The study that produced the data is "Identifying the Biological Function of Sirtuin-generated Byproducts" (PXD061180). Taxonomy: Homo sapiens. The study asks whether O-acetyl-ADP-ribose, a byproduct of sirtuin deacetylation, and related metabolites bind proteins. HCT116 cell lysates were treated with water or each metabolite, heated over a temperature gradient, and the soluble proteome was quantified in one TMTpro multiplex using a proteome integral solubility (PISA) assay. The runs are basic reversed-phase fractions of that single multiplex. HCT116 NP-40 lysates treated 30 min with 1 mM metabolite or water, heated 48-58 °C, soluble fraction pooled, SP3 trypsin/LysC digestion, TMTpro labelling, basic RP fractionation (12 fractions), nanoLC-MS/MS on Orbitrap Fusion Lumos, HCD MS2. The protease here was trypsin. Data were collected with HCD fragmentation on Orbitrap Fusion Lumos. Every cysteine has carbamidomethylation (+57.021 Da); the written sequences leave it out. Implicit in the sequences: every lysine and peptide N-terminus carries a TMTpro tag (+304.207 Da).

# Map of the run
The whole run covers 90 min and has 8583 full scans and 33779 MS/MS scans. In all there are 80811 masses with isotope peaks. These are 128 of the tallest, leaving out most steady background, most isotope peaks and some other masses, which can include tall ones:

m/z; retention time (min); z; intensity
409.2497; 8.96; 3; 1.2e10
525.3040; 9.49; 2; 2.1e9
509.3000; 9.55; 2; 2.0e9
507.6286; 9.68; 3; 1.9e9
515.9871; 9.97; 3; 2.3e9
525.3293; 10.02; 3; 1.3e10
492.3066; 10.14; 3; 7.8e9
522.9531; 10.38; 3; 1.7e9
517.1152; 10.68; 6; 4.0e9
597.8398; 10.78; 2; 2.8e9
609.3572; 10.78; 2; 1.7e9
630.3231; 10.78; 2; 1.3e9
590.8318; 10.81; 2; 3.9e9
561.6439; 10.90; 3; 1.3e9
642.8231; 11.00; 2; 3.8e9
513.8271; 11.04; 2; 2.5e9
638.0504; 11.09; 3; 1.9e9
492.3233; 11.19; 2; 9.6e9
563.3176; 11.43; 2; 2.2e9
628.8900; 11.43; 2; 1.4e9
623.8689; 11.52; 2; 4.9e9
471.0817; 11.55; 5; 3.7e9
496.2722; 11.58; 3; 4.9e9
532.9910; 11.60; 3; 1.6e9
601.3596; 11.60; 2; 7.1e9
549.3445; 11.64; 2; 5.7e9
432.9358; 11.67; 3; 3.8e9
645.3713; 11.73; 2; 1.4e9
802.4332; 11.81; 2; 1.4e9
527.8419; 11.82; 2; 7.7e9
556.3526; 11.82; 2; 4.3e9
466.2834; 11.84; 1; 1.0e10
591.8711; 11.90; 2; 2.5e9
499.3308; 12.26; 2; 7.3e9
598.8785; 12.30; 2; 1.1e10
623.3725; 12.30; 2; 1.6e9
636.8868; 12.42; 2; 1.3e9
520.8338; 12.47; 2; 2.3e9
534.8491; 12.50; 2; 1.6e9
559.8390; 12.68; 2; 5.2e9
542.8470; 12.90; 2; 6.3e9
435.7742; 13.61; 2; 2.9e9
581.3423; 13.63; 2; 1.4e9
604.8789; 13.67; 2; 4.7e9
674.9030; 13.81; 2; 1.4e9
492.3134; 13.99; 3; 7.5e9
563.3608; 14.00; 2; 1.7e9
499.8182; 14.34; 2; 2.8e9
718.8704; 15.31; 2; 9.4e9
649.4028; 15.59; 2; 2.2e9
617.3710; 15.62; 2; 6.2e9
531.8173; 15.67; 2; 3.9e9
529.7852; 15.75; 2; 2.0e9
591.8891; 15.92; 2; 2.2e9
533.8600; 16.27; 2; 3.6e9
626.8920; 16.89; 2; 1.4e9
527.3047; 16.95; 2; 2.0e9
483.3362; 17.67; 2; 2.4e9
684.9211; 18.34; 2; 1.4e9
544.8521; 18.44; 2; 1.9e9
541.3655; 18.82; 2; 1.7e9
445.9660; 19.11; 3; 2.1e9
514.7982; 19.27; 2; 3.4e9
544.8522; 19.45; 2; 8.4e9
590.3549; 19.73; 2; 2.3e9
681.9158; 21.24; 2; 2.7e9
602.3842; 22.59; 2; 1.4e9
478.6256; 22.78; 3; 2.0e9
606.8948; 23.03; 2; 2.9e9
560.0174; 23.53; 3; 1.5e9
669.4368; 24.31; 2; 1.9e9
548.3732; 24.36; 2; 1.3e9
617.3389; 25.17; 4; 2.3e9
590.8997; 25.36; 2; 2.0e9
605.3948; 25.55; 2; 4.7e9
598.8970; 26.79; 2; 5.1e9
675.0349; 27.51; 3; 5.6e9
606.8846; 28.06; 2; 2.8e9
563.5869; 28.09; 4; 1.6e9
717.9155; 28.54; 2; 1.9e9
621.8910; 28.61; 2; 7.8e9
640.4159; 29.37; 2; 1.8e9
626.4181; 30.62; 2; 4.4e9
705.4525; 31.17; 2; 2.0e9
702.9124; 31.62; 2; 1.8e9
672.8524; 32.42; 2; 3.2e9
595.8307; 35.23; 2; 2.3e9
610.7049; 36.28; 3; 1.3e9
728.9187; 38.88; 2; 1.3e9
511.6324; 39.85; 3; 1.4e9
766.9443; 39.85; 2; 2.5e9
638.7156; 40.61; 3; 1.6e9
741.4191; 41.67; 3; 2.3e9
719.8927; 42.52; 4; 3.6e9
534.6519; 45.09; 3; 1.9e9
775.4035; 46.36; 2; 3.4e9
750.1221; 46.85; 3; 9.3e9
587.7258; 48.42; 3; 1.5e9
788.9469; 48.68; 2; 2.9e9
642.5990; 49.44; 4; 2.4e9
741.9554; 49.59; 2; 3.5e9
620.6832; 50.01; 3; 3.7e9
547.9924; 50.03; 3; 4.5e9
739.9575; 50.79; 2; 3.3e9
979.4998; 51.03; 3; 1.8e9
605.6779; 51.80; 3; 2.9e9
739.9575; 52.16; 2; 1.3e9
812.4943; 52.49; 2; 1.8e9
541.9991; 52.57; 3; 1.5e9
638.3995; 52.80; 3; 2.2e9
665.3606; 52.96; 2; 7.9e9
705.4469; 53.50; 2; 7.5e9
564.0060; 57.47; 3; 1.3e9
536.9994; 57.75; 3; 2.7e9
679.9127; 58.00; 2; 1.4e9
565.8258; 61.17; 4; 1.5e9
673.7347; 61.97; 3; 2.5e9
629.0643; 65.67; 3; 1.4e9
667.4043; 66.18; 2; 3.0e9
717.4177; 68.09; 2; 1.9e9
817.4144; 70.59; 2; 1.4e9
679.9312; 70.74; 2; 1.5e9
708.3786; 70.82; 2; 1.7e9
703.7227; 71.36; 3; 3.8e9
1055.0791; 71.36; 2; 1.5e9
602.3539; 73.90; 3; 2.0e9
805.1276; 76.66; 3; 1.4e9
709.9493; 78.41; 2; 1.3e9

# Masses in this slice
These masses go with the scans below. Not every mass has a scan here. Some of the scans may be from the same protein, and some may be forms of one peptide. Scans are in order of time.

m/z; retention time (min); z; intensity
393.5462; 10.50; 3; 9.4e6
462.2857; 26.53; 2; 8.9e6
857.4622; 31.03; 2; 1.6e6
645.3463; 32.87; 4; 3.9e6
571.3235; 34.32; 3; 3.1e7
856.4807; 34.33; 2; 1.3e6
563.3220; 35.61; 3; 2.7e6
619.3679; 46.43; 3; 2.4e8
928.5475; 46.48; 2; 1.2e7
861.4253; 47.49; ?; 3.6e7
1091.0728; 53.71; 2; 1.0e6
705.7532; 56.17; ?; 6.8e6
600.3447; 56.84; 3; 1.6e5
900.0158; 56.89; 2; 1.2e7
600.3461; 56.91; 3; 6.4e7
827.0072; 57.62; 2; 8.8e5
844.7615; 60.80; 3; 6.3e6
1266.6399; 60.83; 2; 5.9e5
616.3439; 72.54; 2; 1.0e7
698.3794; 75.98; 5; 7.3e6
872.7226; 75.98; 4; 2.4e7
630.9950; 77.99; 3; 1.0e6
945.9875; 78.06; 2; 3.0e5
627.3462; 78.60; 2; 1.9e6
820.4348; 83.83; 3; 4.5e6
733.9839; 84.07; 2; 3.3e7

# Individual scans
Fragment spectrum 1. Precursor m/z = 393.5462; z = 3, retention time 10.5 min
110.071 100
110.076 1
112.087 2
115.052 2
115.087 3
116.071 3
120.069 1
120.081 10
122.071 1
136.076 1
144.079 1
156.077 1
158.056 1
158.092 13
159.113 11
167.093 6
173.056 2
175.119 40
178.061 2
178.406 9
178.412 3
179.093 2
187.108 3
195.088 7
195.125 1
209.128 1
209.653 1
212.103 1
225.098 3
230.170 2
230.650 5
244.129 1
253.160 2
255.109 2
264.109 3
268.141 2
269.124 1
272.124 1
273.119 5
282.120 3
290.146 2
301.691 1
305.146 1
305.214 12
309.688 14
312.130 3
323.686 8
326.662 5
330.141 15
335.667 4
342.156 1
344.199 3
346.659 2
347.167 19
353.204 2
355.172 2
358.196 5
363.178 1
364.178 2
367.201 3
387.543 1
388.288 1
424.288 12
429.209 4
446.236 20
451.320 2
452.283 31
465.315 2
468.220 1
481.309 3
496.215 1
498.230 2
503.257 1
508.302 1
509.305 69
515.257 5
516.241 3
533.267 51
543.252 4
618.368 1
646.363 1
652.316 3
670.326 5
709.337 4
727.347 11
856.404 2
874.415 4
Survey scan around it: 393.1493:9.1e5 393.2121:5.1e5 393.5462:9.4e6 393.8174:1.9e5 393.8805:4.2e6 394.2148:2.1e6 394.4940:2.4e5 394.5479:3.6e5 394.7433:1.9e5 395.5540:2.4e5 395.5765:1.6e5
Proposed sequence: FGHSVGDR
Assignment confidence: 0.99
Other contenders: none close
Protein: Inter-alpha-trypsin inhibitor heavy chain H4 (ITIH4, Q3T052, Bos taurus), a common contaminant
Annotated peaks:
110.07  imm. H
509.31  b2
533.27  y5
175.12  y1
452.28  b1
446.24  y4
347.17  y3
330.14  y3-NH3
158.09  y1-NH3
424.29  a1
305.21  tag ion
727.35  y7
159.11  internal-SV-CO
120.08  imm. F
323.69  b3++
195.09  internal-GH
167.09  internal-GH-CO
326.66  y6-H2O++
273.12  y2-NH3
515.26  y5-H2O
670.33  y6
358.20  b4-H2O++
709.34  y7-H2O
429.21  y4-NH3
335.67  y6++
481.31  a2
652.32  y6-H2O
225.10  internal-HS
187.11  internal-SV
367.20  b4++
282.12  internal-GHS
516.24  y5-NH3
264.11  internal-GHS-H2O
112.09  imm. R-NH3
364.18  y7++
355.17  y7-H2O++
290.15  y2
173.06  internal-GD
618.37  a3
646.36  b3
272.12  internal-VGD
387.54  parent-H2O+++
244.13  internal-SVG

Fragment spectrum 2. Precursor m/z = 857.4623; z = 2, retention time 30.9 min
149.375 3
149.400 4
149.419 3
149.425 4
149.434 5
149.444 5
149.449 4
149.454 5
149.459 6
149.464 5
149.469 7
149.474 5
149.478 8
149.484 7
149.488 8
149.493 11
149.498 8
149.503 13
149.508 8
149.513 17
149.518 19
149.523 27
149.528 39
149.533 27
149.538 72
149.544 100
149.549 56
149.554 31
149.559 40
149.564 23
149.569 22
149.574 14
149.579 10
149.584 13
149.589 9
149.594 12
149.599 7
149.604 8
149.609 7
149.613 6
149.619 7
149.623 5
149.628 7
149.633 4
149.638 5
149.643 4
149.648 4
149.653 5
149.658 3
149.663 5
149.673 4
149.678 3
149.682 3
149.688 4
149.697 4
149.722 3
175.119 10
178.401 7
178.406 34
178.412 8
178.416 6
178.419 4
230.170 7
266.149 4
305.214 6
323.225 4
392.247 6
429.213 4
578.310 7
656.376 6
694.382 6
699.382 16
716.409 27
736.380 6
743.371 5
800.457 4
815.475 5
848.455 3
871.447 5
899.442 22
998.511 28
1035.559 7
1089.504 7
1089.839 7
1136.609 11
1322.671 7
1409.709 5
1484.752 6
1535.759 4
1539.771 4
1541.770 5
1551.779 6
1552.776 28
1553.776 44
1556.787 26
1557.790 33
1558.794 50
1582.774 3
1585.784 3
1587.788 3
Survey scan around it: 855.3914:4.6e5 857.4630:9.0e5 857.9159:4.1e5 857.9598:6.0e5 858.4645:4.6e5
Proposed sequence: SGETGYVPPAYLR
Assignment confidence: 0.90
Other contenders: none close
Protein: NCK-interacting protein with SH3 domain (NCKIPSD, Q9NZQ3)
Annotated peaks:
998.51  b7
716.41  y6
899.44  b6
699.38  y6-NH3
1136.61  y10
175.12  y1
1322.67  y12
1035.56  y9
578.31  b3
736.38  b5
305.21  tag ion
392.25  b1
871.45  a6
815.48  y7
848.46  parent-H2O++

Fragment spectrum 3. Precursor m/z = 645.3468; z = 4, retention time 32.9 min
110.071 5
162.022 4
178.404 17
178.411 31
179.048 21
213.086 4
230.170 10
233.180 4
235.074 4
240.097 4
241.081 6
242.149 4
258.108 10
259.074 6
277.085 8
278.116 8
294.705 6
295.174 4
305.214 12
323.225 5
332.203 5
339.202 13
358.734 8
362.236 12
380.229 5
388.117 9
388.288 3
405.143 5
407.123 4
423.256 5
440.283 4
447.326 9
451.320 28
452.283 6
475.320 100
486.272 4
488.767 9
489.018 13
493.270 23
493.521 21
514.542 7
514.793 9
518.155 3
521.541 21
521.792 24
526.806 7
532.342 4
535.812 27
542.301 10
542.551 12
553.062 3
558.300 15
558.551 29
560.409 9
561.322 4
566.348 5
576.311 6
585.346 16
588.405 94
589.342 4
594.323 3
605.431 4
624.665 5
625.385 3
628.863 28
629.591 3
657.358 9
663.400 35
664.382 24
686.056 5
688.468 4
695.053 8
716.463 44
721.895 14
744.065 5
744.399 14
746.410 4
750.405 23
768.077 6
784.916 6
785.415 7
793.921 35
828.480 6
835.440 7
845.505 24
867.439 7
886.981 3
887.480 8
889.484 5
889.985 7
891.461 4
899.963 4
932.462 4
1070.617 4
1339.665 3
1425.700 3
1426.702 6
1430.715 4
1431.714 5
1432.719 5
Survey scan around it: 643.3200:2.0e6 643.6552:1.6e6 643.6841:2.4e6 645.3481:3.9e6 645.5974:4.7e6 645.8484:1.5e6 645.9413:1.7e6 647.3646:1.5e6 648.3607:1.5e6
Proposed sequence: none found

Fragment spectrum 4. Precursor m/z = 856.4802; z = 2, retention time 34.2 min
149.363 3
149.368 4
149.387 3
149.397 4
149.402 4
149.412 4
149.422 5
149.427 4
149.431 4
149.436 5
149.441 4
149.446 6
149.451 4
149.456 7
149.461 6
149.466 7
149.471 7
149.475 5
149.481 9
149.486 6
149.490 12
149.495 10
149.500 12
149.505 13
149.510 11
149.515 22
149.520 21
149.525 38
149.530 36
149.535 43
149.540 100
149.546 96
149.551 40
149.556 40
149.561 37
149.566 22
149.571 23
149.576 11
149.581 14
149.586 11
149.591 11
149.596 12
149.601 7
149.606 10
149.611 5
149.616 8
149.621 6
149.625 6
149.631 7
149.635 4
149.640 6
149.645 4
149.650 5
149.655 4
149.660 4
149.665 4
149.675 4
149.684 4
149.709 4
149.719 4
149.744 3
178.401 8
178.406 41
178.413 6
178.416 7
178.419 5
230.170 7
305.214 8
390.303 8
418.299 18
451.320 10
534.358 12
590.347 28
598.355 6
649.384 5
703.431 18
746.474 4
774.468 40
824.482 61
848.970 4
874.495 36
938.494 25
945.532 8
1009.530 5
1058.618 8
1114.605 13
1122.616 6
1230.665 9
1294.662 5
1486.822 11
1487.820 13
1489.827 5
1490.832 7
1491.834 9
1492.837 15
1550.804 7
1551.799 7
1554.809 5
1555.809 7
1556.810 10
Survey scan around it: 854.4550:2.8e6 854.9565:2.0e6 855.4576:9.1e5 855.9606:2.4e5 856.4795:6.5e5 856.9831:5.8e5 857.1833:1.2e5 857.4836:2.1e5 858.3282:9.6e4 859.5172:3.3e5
Proposed sequence: IGDLAPQDM[+15.9949]K
Assignment confidence: 0.90
Other contenders: none close
Protein: Rho GTPase-activating protein 18 (ARHGAP18, Q8N392)
Annotated peaks:
824.48  parent-CH4SO++
774.47  b5
874.50  y5-CH4SO
590.35  b3
938.49  y5
418.30  b1
703.43  b4
1114.61  b8
534.36  y2-CH4SO
451.32  y1
1230.67  y9-CH4SO
390.30  a1
305.21  tag ion
945.53  y6-CH4SO
1058.62  y7-CH4SO
598.36  y2
1122.62  y7
1294.66  y9
1009.53  y6
649.38  y3-CH4SO
746.47  a5

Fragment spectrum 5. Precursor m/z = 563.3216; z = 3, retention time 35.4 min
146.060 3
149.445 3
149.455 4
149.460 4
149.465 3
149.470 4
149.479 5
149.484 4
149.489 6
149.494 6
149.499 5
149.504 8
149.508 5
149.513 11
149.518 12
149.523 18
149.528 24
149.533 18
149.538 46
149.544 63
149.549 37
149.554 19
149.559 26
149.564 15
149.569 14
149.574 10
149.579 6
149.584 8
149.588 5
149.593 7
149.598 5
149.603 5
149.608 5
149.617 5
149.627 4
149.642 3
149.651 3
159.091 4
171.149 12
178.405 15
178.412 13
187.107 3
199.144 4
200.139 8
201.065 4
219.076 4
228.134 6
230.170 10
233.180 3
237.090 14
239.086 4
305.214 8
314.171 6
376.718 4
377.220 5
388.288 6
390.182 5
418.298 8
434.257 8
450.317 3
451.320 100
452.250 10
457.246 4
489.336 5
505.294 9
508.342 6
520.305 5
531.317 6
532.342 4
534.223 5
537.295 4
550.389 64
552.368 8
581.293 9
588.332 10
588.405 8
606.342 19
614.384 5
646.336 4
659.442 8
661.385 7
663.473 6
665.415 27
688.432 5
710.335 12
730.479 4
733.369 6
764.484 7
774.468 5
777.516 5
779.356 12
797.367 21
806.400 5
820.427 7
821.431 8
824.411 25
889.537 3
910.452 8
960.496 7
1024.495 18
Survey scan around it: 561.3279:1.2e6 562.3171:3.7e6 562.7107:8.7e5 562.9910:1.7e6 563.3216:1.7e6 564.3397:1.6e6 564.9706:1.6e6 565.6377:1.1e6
Proposed sequence: M[+15.9949]EESLNIVK via the M+1 peak
Assignment confidence: 0.90
Other contenders: none close
Protein: Vacuolar fusion protein CCZ1 homolog (CCZ1, P86791)
Annotated peaks:
451.32  y1
550.39  y2
797.37  b4
1024.50  b6
779.36  b4-H2O
710.34  b3
452.25  b1
581.29  b2
305.21  tag ion
910.45  b5
960.50  b6-CH4SO
733.37  b4-CH4SO
663.47  y3
777.52  y4
646.34  b3-CH4SO

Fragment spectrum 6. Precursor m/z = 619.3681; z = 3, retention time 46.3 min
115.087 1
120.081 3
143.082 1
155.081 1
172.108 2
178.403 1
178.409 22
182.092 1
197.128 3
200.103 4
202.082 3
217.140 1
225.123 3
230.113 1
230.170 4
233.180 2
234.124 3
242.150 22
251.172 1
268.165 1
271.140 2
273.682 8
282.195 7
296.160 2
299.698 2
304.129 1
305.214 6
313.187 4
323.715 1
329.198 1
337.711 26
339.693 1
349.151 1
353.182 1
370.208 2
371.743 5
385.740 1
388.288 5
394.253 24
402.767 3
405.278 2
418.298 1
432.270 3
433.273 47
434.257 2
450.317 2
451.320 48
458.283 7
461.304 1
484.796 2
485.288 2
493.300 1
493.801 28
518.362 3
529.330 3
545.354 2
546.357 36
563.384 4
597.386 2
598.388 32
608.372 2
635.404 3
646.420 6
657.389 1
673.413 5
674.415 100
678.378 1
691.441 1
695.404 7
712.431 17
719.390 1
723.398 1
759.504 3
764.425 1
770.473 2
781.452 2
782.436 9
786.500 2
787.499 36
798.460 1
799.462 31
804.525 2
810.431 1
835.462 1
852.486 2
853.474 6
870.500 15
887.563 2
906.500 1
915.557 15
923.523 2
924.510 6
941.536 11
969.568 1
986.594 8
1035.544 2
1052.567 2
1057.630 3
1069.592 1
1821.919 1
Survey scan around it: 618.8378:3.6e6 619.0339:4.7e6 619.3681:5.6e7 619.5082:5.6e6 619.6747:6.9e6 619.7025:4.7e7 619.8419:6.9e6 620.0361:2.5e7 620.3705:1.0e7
Proposed sequence: QLQLQAASNFK
Assignment confidence: 0.99
Other contenders: none close
Protein: Casein kinase II subunit beta (CSNK2B, P67870)
Annotated peaks:
674.42  b3
451.32  y1
433.27  b1
546.36  b2
787.50  b4
598.39  y2
799.46  y4
242.15  internal-LQ
712.43  y3
915.56  b5
870.50  y5
941.54  y6
782.44  y4-NH3
986.59  b6
695.40  y3-NH3
853.47  y5-NH3
305.21  tag ion
646.42  a3
924.51  y6-NH3
200.10  internal-QA
313.19  internal-LQA
202.08  internal-SN
120.08  imm. F
759.50  a4
1057.63  b7
518.36  a2
529.33  b2-NH3
271.14  internal-QAA
405.28  a1
887.56  a5
1052.57  y7-NH3
299.70  y2++
923.52  y6-H2O
852.49  y5-H2O
370.21  internal-QLQ
781.45  y4-H2O
172.11  internal-QA-CO
770.47  b4-NH3
143.08  internal-AA
230.11  internal-AAS
1069.59  y7
349.15  internal-SNF
115.09  internal-AA-CO
657.39  b3-NH3
969.57  b6-NH3

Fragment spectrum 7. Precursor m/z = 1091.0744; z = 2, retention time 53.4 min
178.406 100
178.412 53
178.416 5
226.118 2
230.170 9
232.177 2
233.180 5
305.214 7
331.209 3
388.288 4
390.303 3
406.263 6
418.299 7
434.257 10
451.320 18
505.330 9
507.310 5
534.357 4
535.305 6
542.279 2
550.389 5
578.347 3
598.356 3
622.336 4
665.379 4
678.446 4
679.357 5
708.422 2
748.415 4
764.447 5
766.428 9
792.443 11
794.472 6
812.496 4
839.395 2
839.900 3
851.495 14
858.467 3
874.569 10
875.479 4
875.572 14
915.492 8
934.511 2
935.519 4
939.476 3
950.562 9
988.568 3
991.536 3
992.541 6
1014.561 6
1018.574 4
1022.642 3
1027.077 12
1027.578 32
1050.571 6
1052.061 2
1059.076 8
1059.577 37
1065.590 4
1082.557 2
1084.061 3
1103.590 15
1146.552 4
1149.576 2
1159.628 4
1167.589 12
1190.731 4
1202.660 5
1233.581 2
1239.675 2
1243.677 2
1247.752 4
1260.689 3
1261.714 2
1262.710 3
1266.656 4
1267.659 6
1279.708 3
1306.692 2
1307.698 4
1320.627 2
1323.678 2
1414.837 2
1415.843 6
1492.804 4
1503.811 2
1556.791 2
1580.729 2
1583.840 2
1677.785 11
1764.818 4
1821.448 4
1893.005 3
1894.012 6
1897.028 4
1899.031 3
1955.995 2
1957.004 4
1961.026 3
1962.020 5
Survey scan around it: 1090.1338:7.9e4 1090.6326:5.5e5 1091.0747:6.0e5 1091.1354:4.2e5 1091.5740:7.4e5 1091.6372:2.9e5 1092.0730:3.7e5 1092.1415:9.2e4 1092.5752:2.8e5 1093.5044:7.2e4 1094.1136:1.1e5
Proposed sequence: ETSGLM[+15.9949]LDVGPYM[+15.9949]K
Assignment confidence: 0.99
Other contenders: none close
Protein: Phospholysine phosphohistidine inorganic pyrophosphate phosphatase (LHPP, Q9H008)
Annotated peaks:
451.32  y1
1103.59  b8-CH4SO
851.50  y5-CH4SO
1167.59  b8
792.44  b5
434.26  b1
950.56  y6-CH4SO
915.49  y5
1059.08  parent-CH4SO++
305.21  tag ion
535.31  b2
1014.56  y6
794.47  y4-CH4SO
406.26  a1
1267.66  b9 isotope
507.31  a2
1202.66  b9-CH4SO
679.36  b4
764.45  a5
875.48  b6-CH4SO
534.36  y2-CH4SO
1266.66  b9
1065.59  y7-CH4SO
622.34  b3
598.36  y2
858.47  y4
988.57  b7-CH4SO
939.48  b6
1149.58  b8-H2O
1082.56  parent-NH3++
1323.68  b10

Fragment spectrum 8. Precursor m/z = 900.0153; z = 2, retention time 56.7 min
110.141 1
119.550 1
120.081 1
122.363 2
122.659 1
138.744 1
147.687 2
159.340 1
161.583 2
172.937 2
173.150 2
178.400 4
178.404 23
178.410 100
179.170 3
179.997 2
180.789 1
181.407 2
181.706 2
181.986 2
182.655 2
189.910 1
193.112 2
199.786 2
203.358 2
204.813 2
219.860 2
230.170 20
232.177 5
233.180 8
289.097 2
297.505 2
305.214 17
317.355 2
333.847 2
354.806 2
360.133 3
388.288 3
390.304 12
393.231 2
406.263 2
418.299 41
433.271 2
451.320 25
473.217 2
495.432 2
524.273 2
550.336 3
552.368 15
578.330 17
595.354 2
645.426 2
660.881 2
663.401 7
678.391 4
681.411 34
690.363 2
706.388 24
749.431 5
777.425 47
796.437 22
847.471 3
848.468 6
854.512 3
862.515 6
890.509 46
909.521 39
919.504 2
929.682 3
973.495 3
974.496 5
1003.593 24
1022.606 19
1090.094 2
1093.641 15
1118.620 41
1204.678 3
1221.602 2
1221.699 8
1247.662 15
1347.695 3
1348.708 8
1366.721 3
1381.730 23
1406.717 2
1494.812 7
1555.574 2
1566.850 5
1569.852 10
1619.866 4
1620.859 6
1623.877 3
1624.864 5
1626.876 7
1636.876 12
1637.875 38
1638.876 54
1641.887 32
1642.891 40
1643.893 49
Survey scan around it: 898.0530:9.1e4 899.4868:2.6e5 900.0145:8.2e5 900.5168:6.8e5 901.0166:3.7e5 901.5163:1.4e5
Proposed sequence: LCQAILDETK
Assignment confidence: 0.99
Other contenders: none close
Protein: Annexin A1 (ANXA1, P04083)
Annotated peaks:
777.43  b4
890.51  b5
418.30  b1
1118.62  b7
909.52  y5
681.41  y3
451.32  y1
706.39  b3
1003.59  b6
1381.73  y9
796.44  y4
1022.61  y6
578.33  b2
305.21  tag ion
1093.64  y7
552.37  y2
1247.66  b8
390.30  a1
1348.71  b9
1221.70  y8
663.40  y3-H2O
862.52  a5
749.43  a4
678.39  a3
360.13  internal-CQA
550.34  a2
1204.68  y8-NH3
289.10  internal-CQ
473.22  internal-CQAI

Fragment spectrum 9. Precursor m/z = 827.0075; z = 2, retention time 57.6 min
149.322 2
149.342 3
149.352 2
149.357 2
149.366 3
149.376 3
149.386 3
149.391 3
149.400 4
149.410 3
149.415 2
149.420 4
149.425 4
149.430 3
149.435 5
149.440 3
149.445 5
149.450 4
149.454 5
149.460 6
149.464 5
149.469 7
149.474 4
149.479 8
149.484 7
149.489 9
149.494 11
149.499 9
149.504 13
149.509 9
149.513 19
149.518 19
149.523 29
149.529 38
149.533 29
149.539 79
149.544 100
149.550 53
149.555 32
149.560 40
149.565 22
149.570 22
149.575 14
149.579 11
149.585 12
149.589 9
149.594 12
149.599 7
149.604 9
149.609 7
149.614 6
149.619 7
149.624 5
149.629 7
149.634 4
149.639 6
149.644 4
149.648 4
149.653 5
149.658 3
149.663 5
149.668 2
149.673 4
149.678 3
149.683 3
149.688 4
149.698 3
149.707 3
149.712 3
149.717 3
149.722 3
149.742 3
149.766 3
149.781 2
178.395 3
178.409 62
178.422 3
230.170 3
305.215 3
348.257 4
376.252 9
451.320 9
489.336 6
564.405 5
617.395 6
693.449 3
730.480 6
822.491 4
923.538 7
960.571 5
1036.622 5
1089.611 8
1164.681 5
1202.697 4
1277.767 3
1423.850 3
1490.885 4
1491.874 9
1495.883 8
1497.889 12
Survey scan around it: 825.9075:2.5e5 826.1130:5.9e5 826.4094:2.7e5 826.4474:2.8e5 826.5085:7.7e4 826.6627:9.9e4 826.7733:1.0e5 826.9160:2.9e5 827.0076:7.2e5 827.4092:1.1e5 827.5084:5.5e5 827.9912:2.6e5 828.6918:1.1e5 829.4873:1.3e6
Proposed sequence: AIQLTEELK
Assignment confidence: 0.90
Other contenders: none close
Protein: Rho GTPase-activating protein 18 (ARHGAP18, Q8N392)
Annotated peaks:
376.25  b1
451.32  y1
1089.61  b7
923.54  y5
489.34  b2
730.48  b4
617.40  b3
1164.68  y7
960.57  b6
1036.62  y6
564.41  y2
1202.70  b8
822.49  y4
348.26  a1
1277.77  y8
693.45  y3
305.22  tag ion

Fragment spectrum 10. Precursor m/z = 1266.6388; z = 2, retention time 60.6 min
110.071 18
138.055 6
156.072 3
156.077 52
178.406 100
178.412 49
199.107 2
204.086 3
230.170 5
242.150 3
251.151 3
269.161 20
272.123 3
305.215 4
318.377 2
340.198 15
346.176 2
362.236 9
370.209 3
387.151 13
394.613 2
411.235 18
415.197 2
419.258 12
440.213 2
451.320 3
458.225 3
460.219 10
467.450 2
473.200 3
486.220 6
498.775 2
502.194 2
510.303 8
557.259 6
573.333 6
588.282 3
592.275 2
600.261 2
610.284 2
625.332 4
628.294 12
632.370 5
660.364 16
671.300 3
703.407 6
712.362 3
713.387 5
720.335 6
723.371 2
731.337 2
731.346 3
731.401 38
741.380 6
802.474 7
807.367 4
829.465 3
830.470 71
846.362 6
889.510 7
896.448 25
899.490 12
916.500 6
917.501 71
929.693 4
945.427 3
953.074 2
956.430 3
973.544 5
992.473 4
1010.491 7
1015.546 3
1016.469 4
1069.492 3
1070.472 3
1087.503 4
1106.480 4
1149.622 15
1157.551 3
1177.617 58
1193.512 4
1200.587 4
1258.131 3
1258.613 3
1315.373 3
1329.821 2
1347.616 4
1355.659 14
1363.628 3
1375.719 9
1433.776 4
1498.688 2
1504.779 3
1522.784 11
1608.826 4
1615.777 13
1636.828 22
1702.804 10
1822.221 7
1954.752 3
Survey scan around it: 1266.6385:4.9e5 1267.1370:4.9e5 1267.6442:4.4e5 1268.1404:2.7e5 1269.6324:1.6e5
Proposed sequence: GGPGSAVSPYPTFNPSSDVAALH
Assignment confidence: 0.99
Other contenders: none close
Protein: Annexin A1 (ANXA1, P04083)
Annotated peaks:
917.50  b8
830.47  b7
1177.62  b10
156.08  y1
731.40  b6
896.45  y9
1636.83  b14
269.16  y2
110.07  imm. H
411.24  y4
660.36  b5
340.20  y3
1149.62  a10
1355.66  y13
387.15  internal-PSSD
1615.78  y15
899.49  b8-H2O
419.26  b2
1522.78  b13
1702.80  y16
460.22  internal-PTFN
1375.72  b12
362.24  b1
510.30  y5
802.47  a7
1010.49  y10
889.51  a8
573.33  b4
557.26  internal-PSSDVA
486.22  internal-PSSDV
703.41  a6
720.34  internal-PYPTFN
713.39  b6-H2O
632.37  a5
625.33  y6
1608.83  a14
305.22  tag ion
992.47  y10-H2O
251.15  y2-H2O
1504.78  b13-H2O
272.12  internal-PSS
242.15  internal-VAA
1157.55  y11
1258.13  parent-NH3++
1258.61  y12
712.36  y7
346.18  internal-PTF
199.11  internal-PT

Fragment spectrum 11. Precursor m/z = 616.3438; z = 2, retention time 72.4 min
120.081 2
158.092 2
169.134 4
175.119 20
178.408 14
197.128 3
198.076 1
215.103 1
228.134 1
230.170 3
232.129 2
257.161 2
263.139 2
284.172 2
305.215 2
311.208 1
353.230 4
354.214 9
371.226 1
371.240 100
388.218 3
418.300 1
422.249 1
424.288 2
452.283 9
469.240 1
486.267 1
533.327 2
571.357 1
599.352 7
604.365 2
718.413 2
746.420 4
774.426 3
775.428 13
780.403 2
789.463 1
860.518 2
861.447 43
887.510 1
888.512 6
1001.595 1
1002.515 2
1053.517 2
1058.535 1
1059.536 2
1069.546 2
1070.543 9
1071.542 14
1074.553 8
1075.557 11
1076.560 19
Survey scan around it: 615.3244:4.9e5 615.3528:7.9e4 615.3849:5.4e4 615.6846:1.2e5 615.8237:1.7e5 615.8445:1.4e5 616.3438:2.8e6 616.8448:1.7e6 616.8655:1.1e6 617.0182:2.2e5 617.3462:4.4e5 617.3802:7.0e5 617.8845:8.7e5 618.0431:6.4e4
Proposed sequence: FFFDPVR
Assignment confidence: 0.98
Other contenders: none close
Protein: Lymphoid-specific helicase (HELLS, Q9NRZ9)
Annotated peaks:
371.24  y3
861.45  b4
175.12  y1
354.21  y3-NH3
452.28  b1
599.35  b2
353.23  y3-H2O
746.42  b3
169.13  internal-PV-CO
197.13  internal-PV
424.29  a1
305.22  tag ion
257.16  y2-NH3
120.08  imm. F
780.40  y6
158.09  y1-NH3
469.24  y4-NH3
571.36  a2
486.27  y4

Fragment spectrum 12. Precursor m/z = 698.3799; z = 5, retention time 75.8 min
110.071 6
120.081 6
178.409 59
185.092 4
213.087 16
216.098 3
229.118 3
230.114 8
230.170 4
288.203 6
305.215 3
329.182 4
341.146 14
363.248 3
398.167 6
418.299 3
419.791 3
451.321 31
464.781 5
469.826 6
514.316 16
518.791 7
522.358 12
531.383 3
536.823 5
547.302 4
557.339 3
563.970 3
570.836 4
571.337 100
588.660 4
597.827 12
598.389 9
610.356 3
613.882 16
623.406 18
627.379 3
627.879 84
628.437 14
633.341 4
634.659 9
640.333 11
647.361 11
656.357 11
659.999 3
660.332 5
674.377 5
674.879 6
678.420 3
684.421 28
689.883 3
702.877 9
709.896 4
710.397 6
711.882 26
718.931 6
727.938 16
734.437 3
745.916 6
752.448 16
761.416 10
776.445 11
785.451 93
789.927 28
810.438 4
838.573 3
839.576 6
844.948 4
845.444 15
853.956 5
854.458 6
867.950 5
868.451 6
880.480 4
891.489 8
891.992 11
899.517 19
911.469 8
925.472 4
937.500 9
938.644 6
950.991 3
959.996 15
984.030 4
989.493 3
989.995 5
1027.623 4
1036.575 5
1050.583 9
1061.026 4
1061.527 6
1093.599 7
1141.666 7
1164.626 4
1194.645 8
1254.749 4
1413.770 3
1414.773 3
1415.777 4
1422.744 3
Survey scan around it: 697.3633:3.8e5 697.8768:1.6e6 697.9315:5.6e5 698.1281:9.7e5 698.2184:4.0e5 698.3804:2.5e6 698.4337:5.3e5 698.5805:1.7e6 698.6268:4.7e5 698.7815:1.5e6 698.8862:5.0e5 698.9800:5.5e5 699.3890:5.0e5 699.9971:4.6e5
Proposed sequence: RPQELVNLLSDPDQGVEVTGHFETAK
Assignment confidence: 0.99
Other contenders: none close
Protein: Inter-alpha-trypsin inhibitor heavy chain H4 (ITIH4, Q3T052, Bos taurus), a common contaminant
Annotated peaks:
571.34  b7++
785.45  b11++
627.88  b8++
451.32  y1
684.42  b9++
789.93  y12++
711.88  y10++
899.52  y5
623.41  y3
213.09  internal-DP
514.32  b6++
752.45  y4
727.94  b10++
845.44  y13-NH3++
960.00  y15++
341.15  internal-PDQ
597.83  y8++
522.36  y2
647.36  y9++
891.99  b13++ isotope
640.33  y15+++
776.45  b11-H2O++
761.42  y11++
702.88  y10-H2O++
891.49  b13++
911.47  y14++
1194.65  y8
1093.60  y7
518.79  y6++
1141.67  b7
110.07  imm. H
854.46  y13++ isotope
1061.53  y17++ isotope
120.08  imm. F
398.17  internal-PDQG
718.93  b10-H2O++
464.78  b5++
853.96  y13++
1036.58  y6
984.03  b15++
185.09  internal-DP-CO
1027.62  b6
547.30  y7++
844.95  y13-H2O++
1061.03  y17++
1254.75  b8
305.22  tag ion
734.44  y4-H2O
950.99  y15-H2O++
229.12  internal-VE
1422.74  y10

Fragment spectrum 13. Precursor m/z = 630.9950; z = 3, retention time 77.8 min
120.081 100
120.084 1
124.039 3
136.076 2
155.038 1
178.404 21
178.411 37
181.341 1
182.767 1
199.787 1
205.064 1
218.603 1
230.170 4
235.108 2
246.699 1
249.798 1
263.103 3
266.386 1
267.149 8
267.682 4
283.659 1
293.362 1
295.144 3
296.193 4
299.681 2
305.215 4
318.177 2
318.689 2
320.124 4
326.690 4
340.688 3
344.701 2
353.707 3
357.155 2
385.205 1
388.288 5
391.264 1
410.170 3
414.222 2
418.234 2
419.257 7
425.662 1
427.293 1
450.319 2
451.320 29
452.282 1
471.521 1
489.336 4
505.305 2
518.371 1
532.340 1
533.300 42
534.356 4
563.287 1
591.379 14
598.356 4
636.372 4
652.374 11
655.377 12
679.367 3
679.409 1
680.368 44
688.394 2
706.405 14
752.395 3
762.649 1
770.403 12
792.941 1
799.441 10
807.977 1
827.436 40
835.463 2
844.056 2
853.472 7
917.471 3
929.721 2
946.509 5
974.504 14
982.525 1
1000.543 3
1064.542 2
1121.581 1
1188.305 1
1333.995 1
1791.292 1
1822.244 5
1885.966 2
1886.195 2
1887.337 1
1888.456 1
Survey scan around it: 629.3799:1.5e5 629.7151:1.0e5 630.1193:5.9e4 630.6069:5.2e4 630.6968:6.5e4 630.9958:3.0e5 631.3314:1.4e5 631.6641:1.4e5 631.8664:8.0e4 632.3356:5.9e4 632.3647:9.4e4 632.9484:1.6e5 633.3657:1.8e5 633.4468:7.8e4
Proposed sequence: NNFFFFDGM[+15.9949]K
Assignment confidence: 0.99
Other contenders: none close
Protein: SUMO-activating enzyme subunit 1 (SAE1, Q9UBE0)
Annotated peaks:
120.08  imm. F
680.37  b3
533.30  b2
827.44  b4
451.32  y1
591.38  y3-CH4SO
974.50  b5
706.41  y4-CH4SO
655.38  y3
770.40  y4
652.37  a3
799.44  a4
267.15  internal-FF-CO
853.47  y5-CH4SO
419.26  b1
946.51  a5
598.36  y2
305.22  tag ion
320.12  internal-FDG
267.68  y2-CH4SO++
534.36  y2-CH4SO
917.47  y5
295.14  internal-FF
1000.54  y6-CH4SO
752.40  y4-H2O
263.10  internal-FD
410.17  internal-FFD
505.31  a2
299.68  y2++
235.11  internal-FD-CO
1064.54  y6
205.06  internal-GM[+15.9949]
1121.58  b6
391.26  a1

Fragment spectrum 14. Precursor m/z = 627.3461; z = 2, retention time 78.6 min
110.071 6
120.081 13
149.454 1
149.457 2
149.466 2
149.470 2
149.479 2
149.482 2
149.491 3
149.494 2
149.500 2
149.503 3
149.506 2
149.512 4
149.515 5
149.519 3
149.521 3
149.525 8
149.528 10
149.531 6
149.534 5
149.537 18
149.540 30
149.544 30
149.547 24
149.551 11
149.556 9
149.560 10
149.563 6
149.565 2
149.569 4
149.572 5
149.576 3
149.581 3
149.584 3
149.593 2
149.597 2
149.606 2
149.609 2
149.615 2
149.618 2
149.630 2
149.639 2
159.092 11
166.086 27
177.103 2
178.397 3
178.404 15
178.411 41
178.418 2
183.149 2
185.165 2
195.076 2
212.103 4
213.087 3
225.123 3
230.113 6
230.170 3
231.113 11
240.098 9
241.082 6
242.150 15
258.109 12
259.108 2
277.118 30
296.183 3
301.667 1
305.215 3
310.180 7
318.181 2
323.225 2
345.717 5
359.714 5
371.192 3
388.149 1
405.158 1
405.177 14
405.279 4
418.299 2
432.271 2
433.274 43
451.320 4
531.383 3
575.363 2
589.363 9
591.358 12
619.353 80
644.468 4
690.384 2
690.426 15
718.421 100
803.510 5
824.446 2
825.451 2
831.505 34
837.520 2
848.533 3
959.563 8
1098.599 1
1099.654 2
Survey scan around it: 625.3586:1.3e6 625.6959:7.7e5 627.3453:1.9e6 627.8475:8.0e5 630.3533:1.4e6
Proposed sequence: QWVIQEF
Assignment confidence: 0.95
Other contenders: none close
Protein: Protein farnesyltransferase/geranylgeranyltransferase type-1 subunit alpha (FNTA, P49354)
Annotated peaks:
718.42  b3
619.35  b2
433.27  b1
831.51  b4
277.12  y2-H2O
166.09  y1
690.43  a3
242.15  internal-IQ
405.18  y3-H2O
120.08  imm. F
591.36  a2
258.11  internal-QE
159.09  imm. W
240.10  internal-QE-H2O
959.56  b5
230.11  internal-QE-CO
803.51  a4
405.28  a1
305.22  tag ion
371.19  internal-IQE

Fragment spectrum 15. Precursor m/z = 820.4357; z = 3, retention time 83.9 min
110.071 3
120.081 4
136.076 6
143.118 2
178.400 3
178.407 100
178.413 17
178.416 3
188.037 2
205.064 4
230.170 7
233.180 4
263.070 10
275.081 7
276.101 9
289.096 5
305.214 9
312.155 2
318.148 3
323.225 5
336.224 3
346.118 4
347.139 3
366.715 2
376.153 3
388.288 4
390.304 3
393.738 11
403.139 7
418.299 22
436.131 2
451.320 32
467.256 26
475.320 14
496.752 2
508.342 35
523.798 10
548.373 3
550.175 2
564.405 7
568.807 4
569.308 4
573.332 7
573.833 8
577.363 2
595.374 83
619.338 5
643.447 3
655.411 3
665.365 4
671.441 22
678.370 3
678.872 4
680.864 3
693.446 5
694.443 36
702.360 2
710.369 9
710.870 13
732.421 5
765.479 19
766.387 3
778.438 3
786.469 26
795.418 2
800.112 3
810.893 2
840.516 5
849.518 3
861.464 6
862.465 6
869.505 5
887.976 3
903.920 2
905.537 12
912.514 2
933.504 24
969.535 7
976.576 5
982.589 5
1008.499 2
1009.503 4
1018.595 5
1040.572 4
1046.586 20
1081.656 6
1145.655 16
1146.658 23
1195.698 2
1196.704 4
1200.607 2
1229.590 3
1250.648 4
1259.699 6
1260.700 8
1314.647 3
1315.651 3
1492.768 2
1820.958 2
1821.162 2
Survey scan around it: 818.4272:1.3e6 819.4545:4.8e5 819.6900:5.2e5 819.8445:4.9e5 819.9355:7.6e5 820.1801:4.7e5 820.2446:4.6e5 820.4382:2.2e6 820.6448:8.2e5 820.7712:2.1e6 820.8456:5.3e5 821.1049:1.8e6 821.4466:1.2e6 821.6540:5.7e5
Proposed sequence: LGPVDM[+15.9949]LVNCAGM[+15.9949]AVSGK
Assignment confidence: 0.99
Other contenders: none close
Protein: 3-ketodihydrosphingosine reductase (KDSR, Q06136)
Annotated peaks:
595.37  y3
694.44  y4
508.34  y2
451.32  y1
786.47  b5
933.50  b6
1146.66  b8 isotope
418.30  b1
671.44  b4
1046.59  b7
765.48  y5
1145.66  b8
475.32  b2
905.54  y7-CH4SO
263.07  internal-DM[+15.9949]
305.21  tag ion
276.10  internal-AGM[+15.9949]
1260.70  b9 isotope
969.54  y7
403.14  internal-NCAG
275.08  internal-NC
1081.66  b8-CH4SO
1259.70  b9
982.59  b7-CH4SO
869.51  b6-CH4SO
976.58  y8-CH4SO
289.10  internal-CAG
1018.60  a7
1250.65  y10-CH4SO
205.06  internal-GM[+15.9949]
1040.57  y8
346.12  internal-NCA
1315.65  y10 isotope
643.45  a4
390.30  a1
318.15  internal-M[+15.9949]AV
1314.65  y10
376.15  internal-DM[+15.9949]L
347.14  internal-AGM[+15.9949]A
1200.61  y9
577.36  y3-H2O
436.13  internal-CAGM[+15.9949]
1195.70  b9-CH4SO
912.51  y6
312.16  internal-PVD

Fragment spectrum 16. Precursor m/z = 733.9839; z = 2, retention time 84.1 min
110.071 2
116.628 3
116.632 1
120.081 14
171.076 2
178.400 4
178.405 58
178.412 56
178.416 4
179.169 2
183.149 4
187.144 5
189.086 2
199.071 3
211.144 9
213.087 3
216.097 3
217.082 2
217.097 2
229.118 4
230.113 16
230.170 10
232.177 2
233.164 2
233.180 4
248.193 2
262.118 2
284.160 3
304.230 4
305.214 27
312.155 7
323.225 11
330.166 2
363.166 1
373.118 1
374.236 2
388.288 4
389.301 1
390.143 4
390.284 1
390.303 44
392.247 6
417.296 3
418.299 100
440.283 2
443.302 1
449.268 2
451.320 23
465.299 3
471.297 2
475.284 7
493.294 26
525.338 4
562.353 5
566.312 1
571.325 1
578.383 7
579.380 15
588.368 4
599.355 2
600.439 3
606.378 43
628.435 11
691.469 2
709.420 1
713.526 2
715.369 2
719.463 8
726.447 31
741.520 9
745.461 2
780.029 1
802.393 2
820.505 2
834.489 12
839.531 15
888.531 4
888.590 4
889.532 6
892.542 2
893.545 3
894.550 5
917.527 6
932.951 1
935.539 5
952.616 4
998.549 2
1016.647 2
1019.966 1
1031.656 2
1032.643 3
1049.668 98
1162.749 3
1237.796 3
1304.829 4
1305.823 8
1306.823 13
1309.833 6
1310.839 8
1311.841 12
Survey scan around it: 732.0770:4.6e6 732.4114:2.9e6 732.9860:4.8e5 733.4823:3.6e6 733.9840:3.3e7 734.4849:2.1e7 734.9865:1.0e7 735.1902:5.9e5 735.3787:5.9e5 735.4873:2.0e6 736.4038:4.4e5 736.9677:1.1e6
Proposed sequence: IPLIFQK
Assignment confidence: 0.99
Other contenders: none close
Protein: Rho GTPase-activating protein 18 (ARHGAP18, Q8N392)
Annotated peaks:
418.30  b1
1049.67  y6
390.30  a1
726.45  y3
305.21  tag ion
451.32  y1
579.38  y2
839.53  y4
120.08  imm. F
628.44  b3
741.52  b4
211.14  internal-PL
562.35  y2-NH3
525.34  y6++
888.59  b5
952.62  y5
183.15  internal-PL-CO
1032.64  y6-NH3
600.44  a3
599.36  internal-PLIFQ
1016.65  b6
713.53  a4
471.30  internal-PLIF
709.42  y3-NH3

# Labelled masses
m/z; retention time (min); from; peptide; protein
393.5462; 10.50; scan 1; FGHSVGDR; ITIH4 of Bos taurus, a contaminant
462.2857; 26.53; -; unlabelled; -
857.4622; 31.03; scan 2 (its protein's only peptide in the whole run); SGETGYVPPAYLR; NCKIPSD (rests on one peptide)
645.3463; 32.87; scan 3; unlabelled; -
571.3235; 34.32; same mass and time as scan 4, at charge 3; IGDLAPQDM[+15.9949]K; ARHGAP18
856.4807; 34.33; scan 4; IGDLAPQDM[+15.9949]K; ARHGAP18
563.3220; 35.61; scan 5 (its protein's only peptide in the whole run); M[+15.9949]EESLNIVK via the M+1 peak; CCZ1 (rests on one peptide)
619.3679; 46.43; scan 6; QLQLQAASNFK; CSNK2B
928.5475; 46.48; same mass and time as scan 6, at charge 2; QLQLQAASNFK; CSNK2B
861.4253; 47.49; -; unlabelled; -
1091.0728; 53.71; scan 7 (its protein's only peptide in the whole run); ETSGLM[+15.9949]LDVGPYM[+15.9949]K; LHPP (rests on one peptide)
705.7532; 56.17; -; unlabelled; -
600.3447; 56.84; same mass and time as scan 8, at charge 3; LCQAILDETK; ANXA1
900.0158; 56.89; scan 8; LCQAILDETK; ANXA1
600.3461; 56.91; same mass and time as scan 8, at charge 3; LCQAILDETK; ANXA1
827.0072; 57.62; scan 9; AIQLTEELK; ARHGAP18
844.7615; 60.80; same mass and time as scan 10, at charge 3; GGPGSAVSPYPTFNPSSDVAALH; ANXA1
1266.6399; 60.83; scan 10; GGPGSAVSPYPTFNPSSDVAALH; ANXA1
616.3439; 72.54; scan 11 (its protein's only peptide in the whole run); FFFDPVR; HELLS (rests on one peptide)
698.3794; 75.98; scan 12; RPQELVNLLSDPDQGVEVTGHFETAK; ITIH4 of Bos taurus, a contaminant
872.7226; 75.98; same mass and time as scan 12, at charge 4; RPQELVNLLSDPDQGVEVTGHFETAK; ITIH4 of Bos taurus, a contaminant
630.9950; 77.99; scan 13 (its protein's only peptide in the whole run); NNFFFFDGM[+15.9949]K; SAE1 (rests on one peptide)
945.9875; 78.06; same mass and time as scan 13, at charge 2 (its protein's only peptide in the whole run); NNFFFFDGM[+15.9949]K; SAE1 (rests on one peptide)
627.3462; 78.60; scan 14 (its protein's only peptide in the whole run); QWVIQEF; FNTA (rests on one peptide)
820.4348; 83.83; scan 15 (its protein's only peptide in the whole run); LGPVDM[+15.9949]LVNCAGM[+15.9949]AVSGK; KDSR (rests on one peptide)
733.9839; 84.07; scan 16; IPLIFQK; ARHGAP18

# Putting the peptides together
- Scans 1 and 12: 2 peptides of Inter-alpha-trypsin inhibitor heavy chain H4 (ITIH4, Q3T052, Bos taurus), a common contaminant. These scans cover residues 626-633 and 738-763 of its 916 residues.
- Scans 4, 9 and 16: 3 peptides of Rho GTPase-activating protein 18 (ARHGAP18, Q8N392). These scans cover residues 276-285, 342-348 and 592-600 of its 663 residues.
- Scans 8 and 10: 2 peptides of Annexin A1 (ANXA1, P04083). These scans cover residues 30-52 and 323-332 of its 346 residues.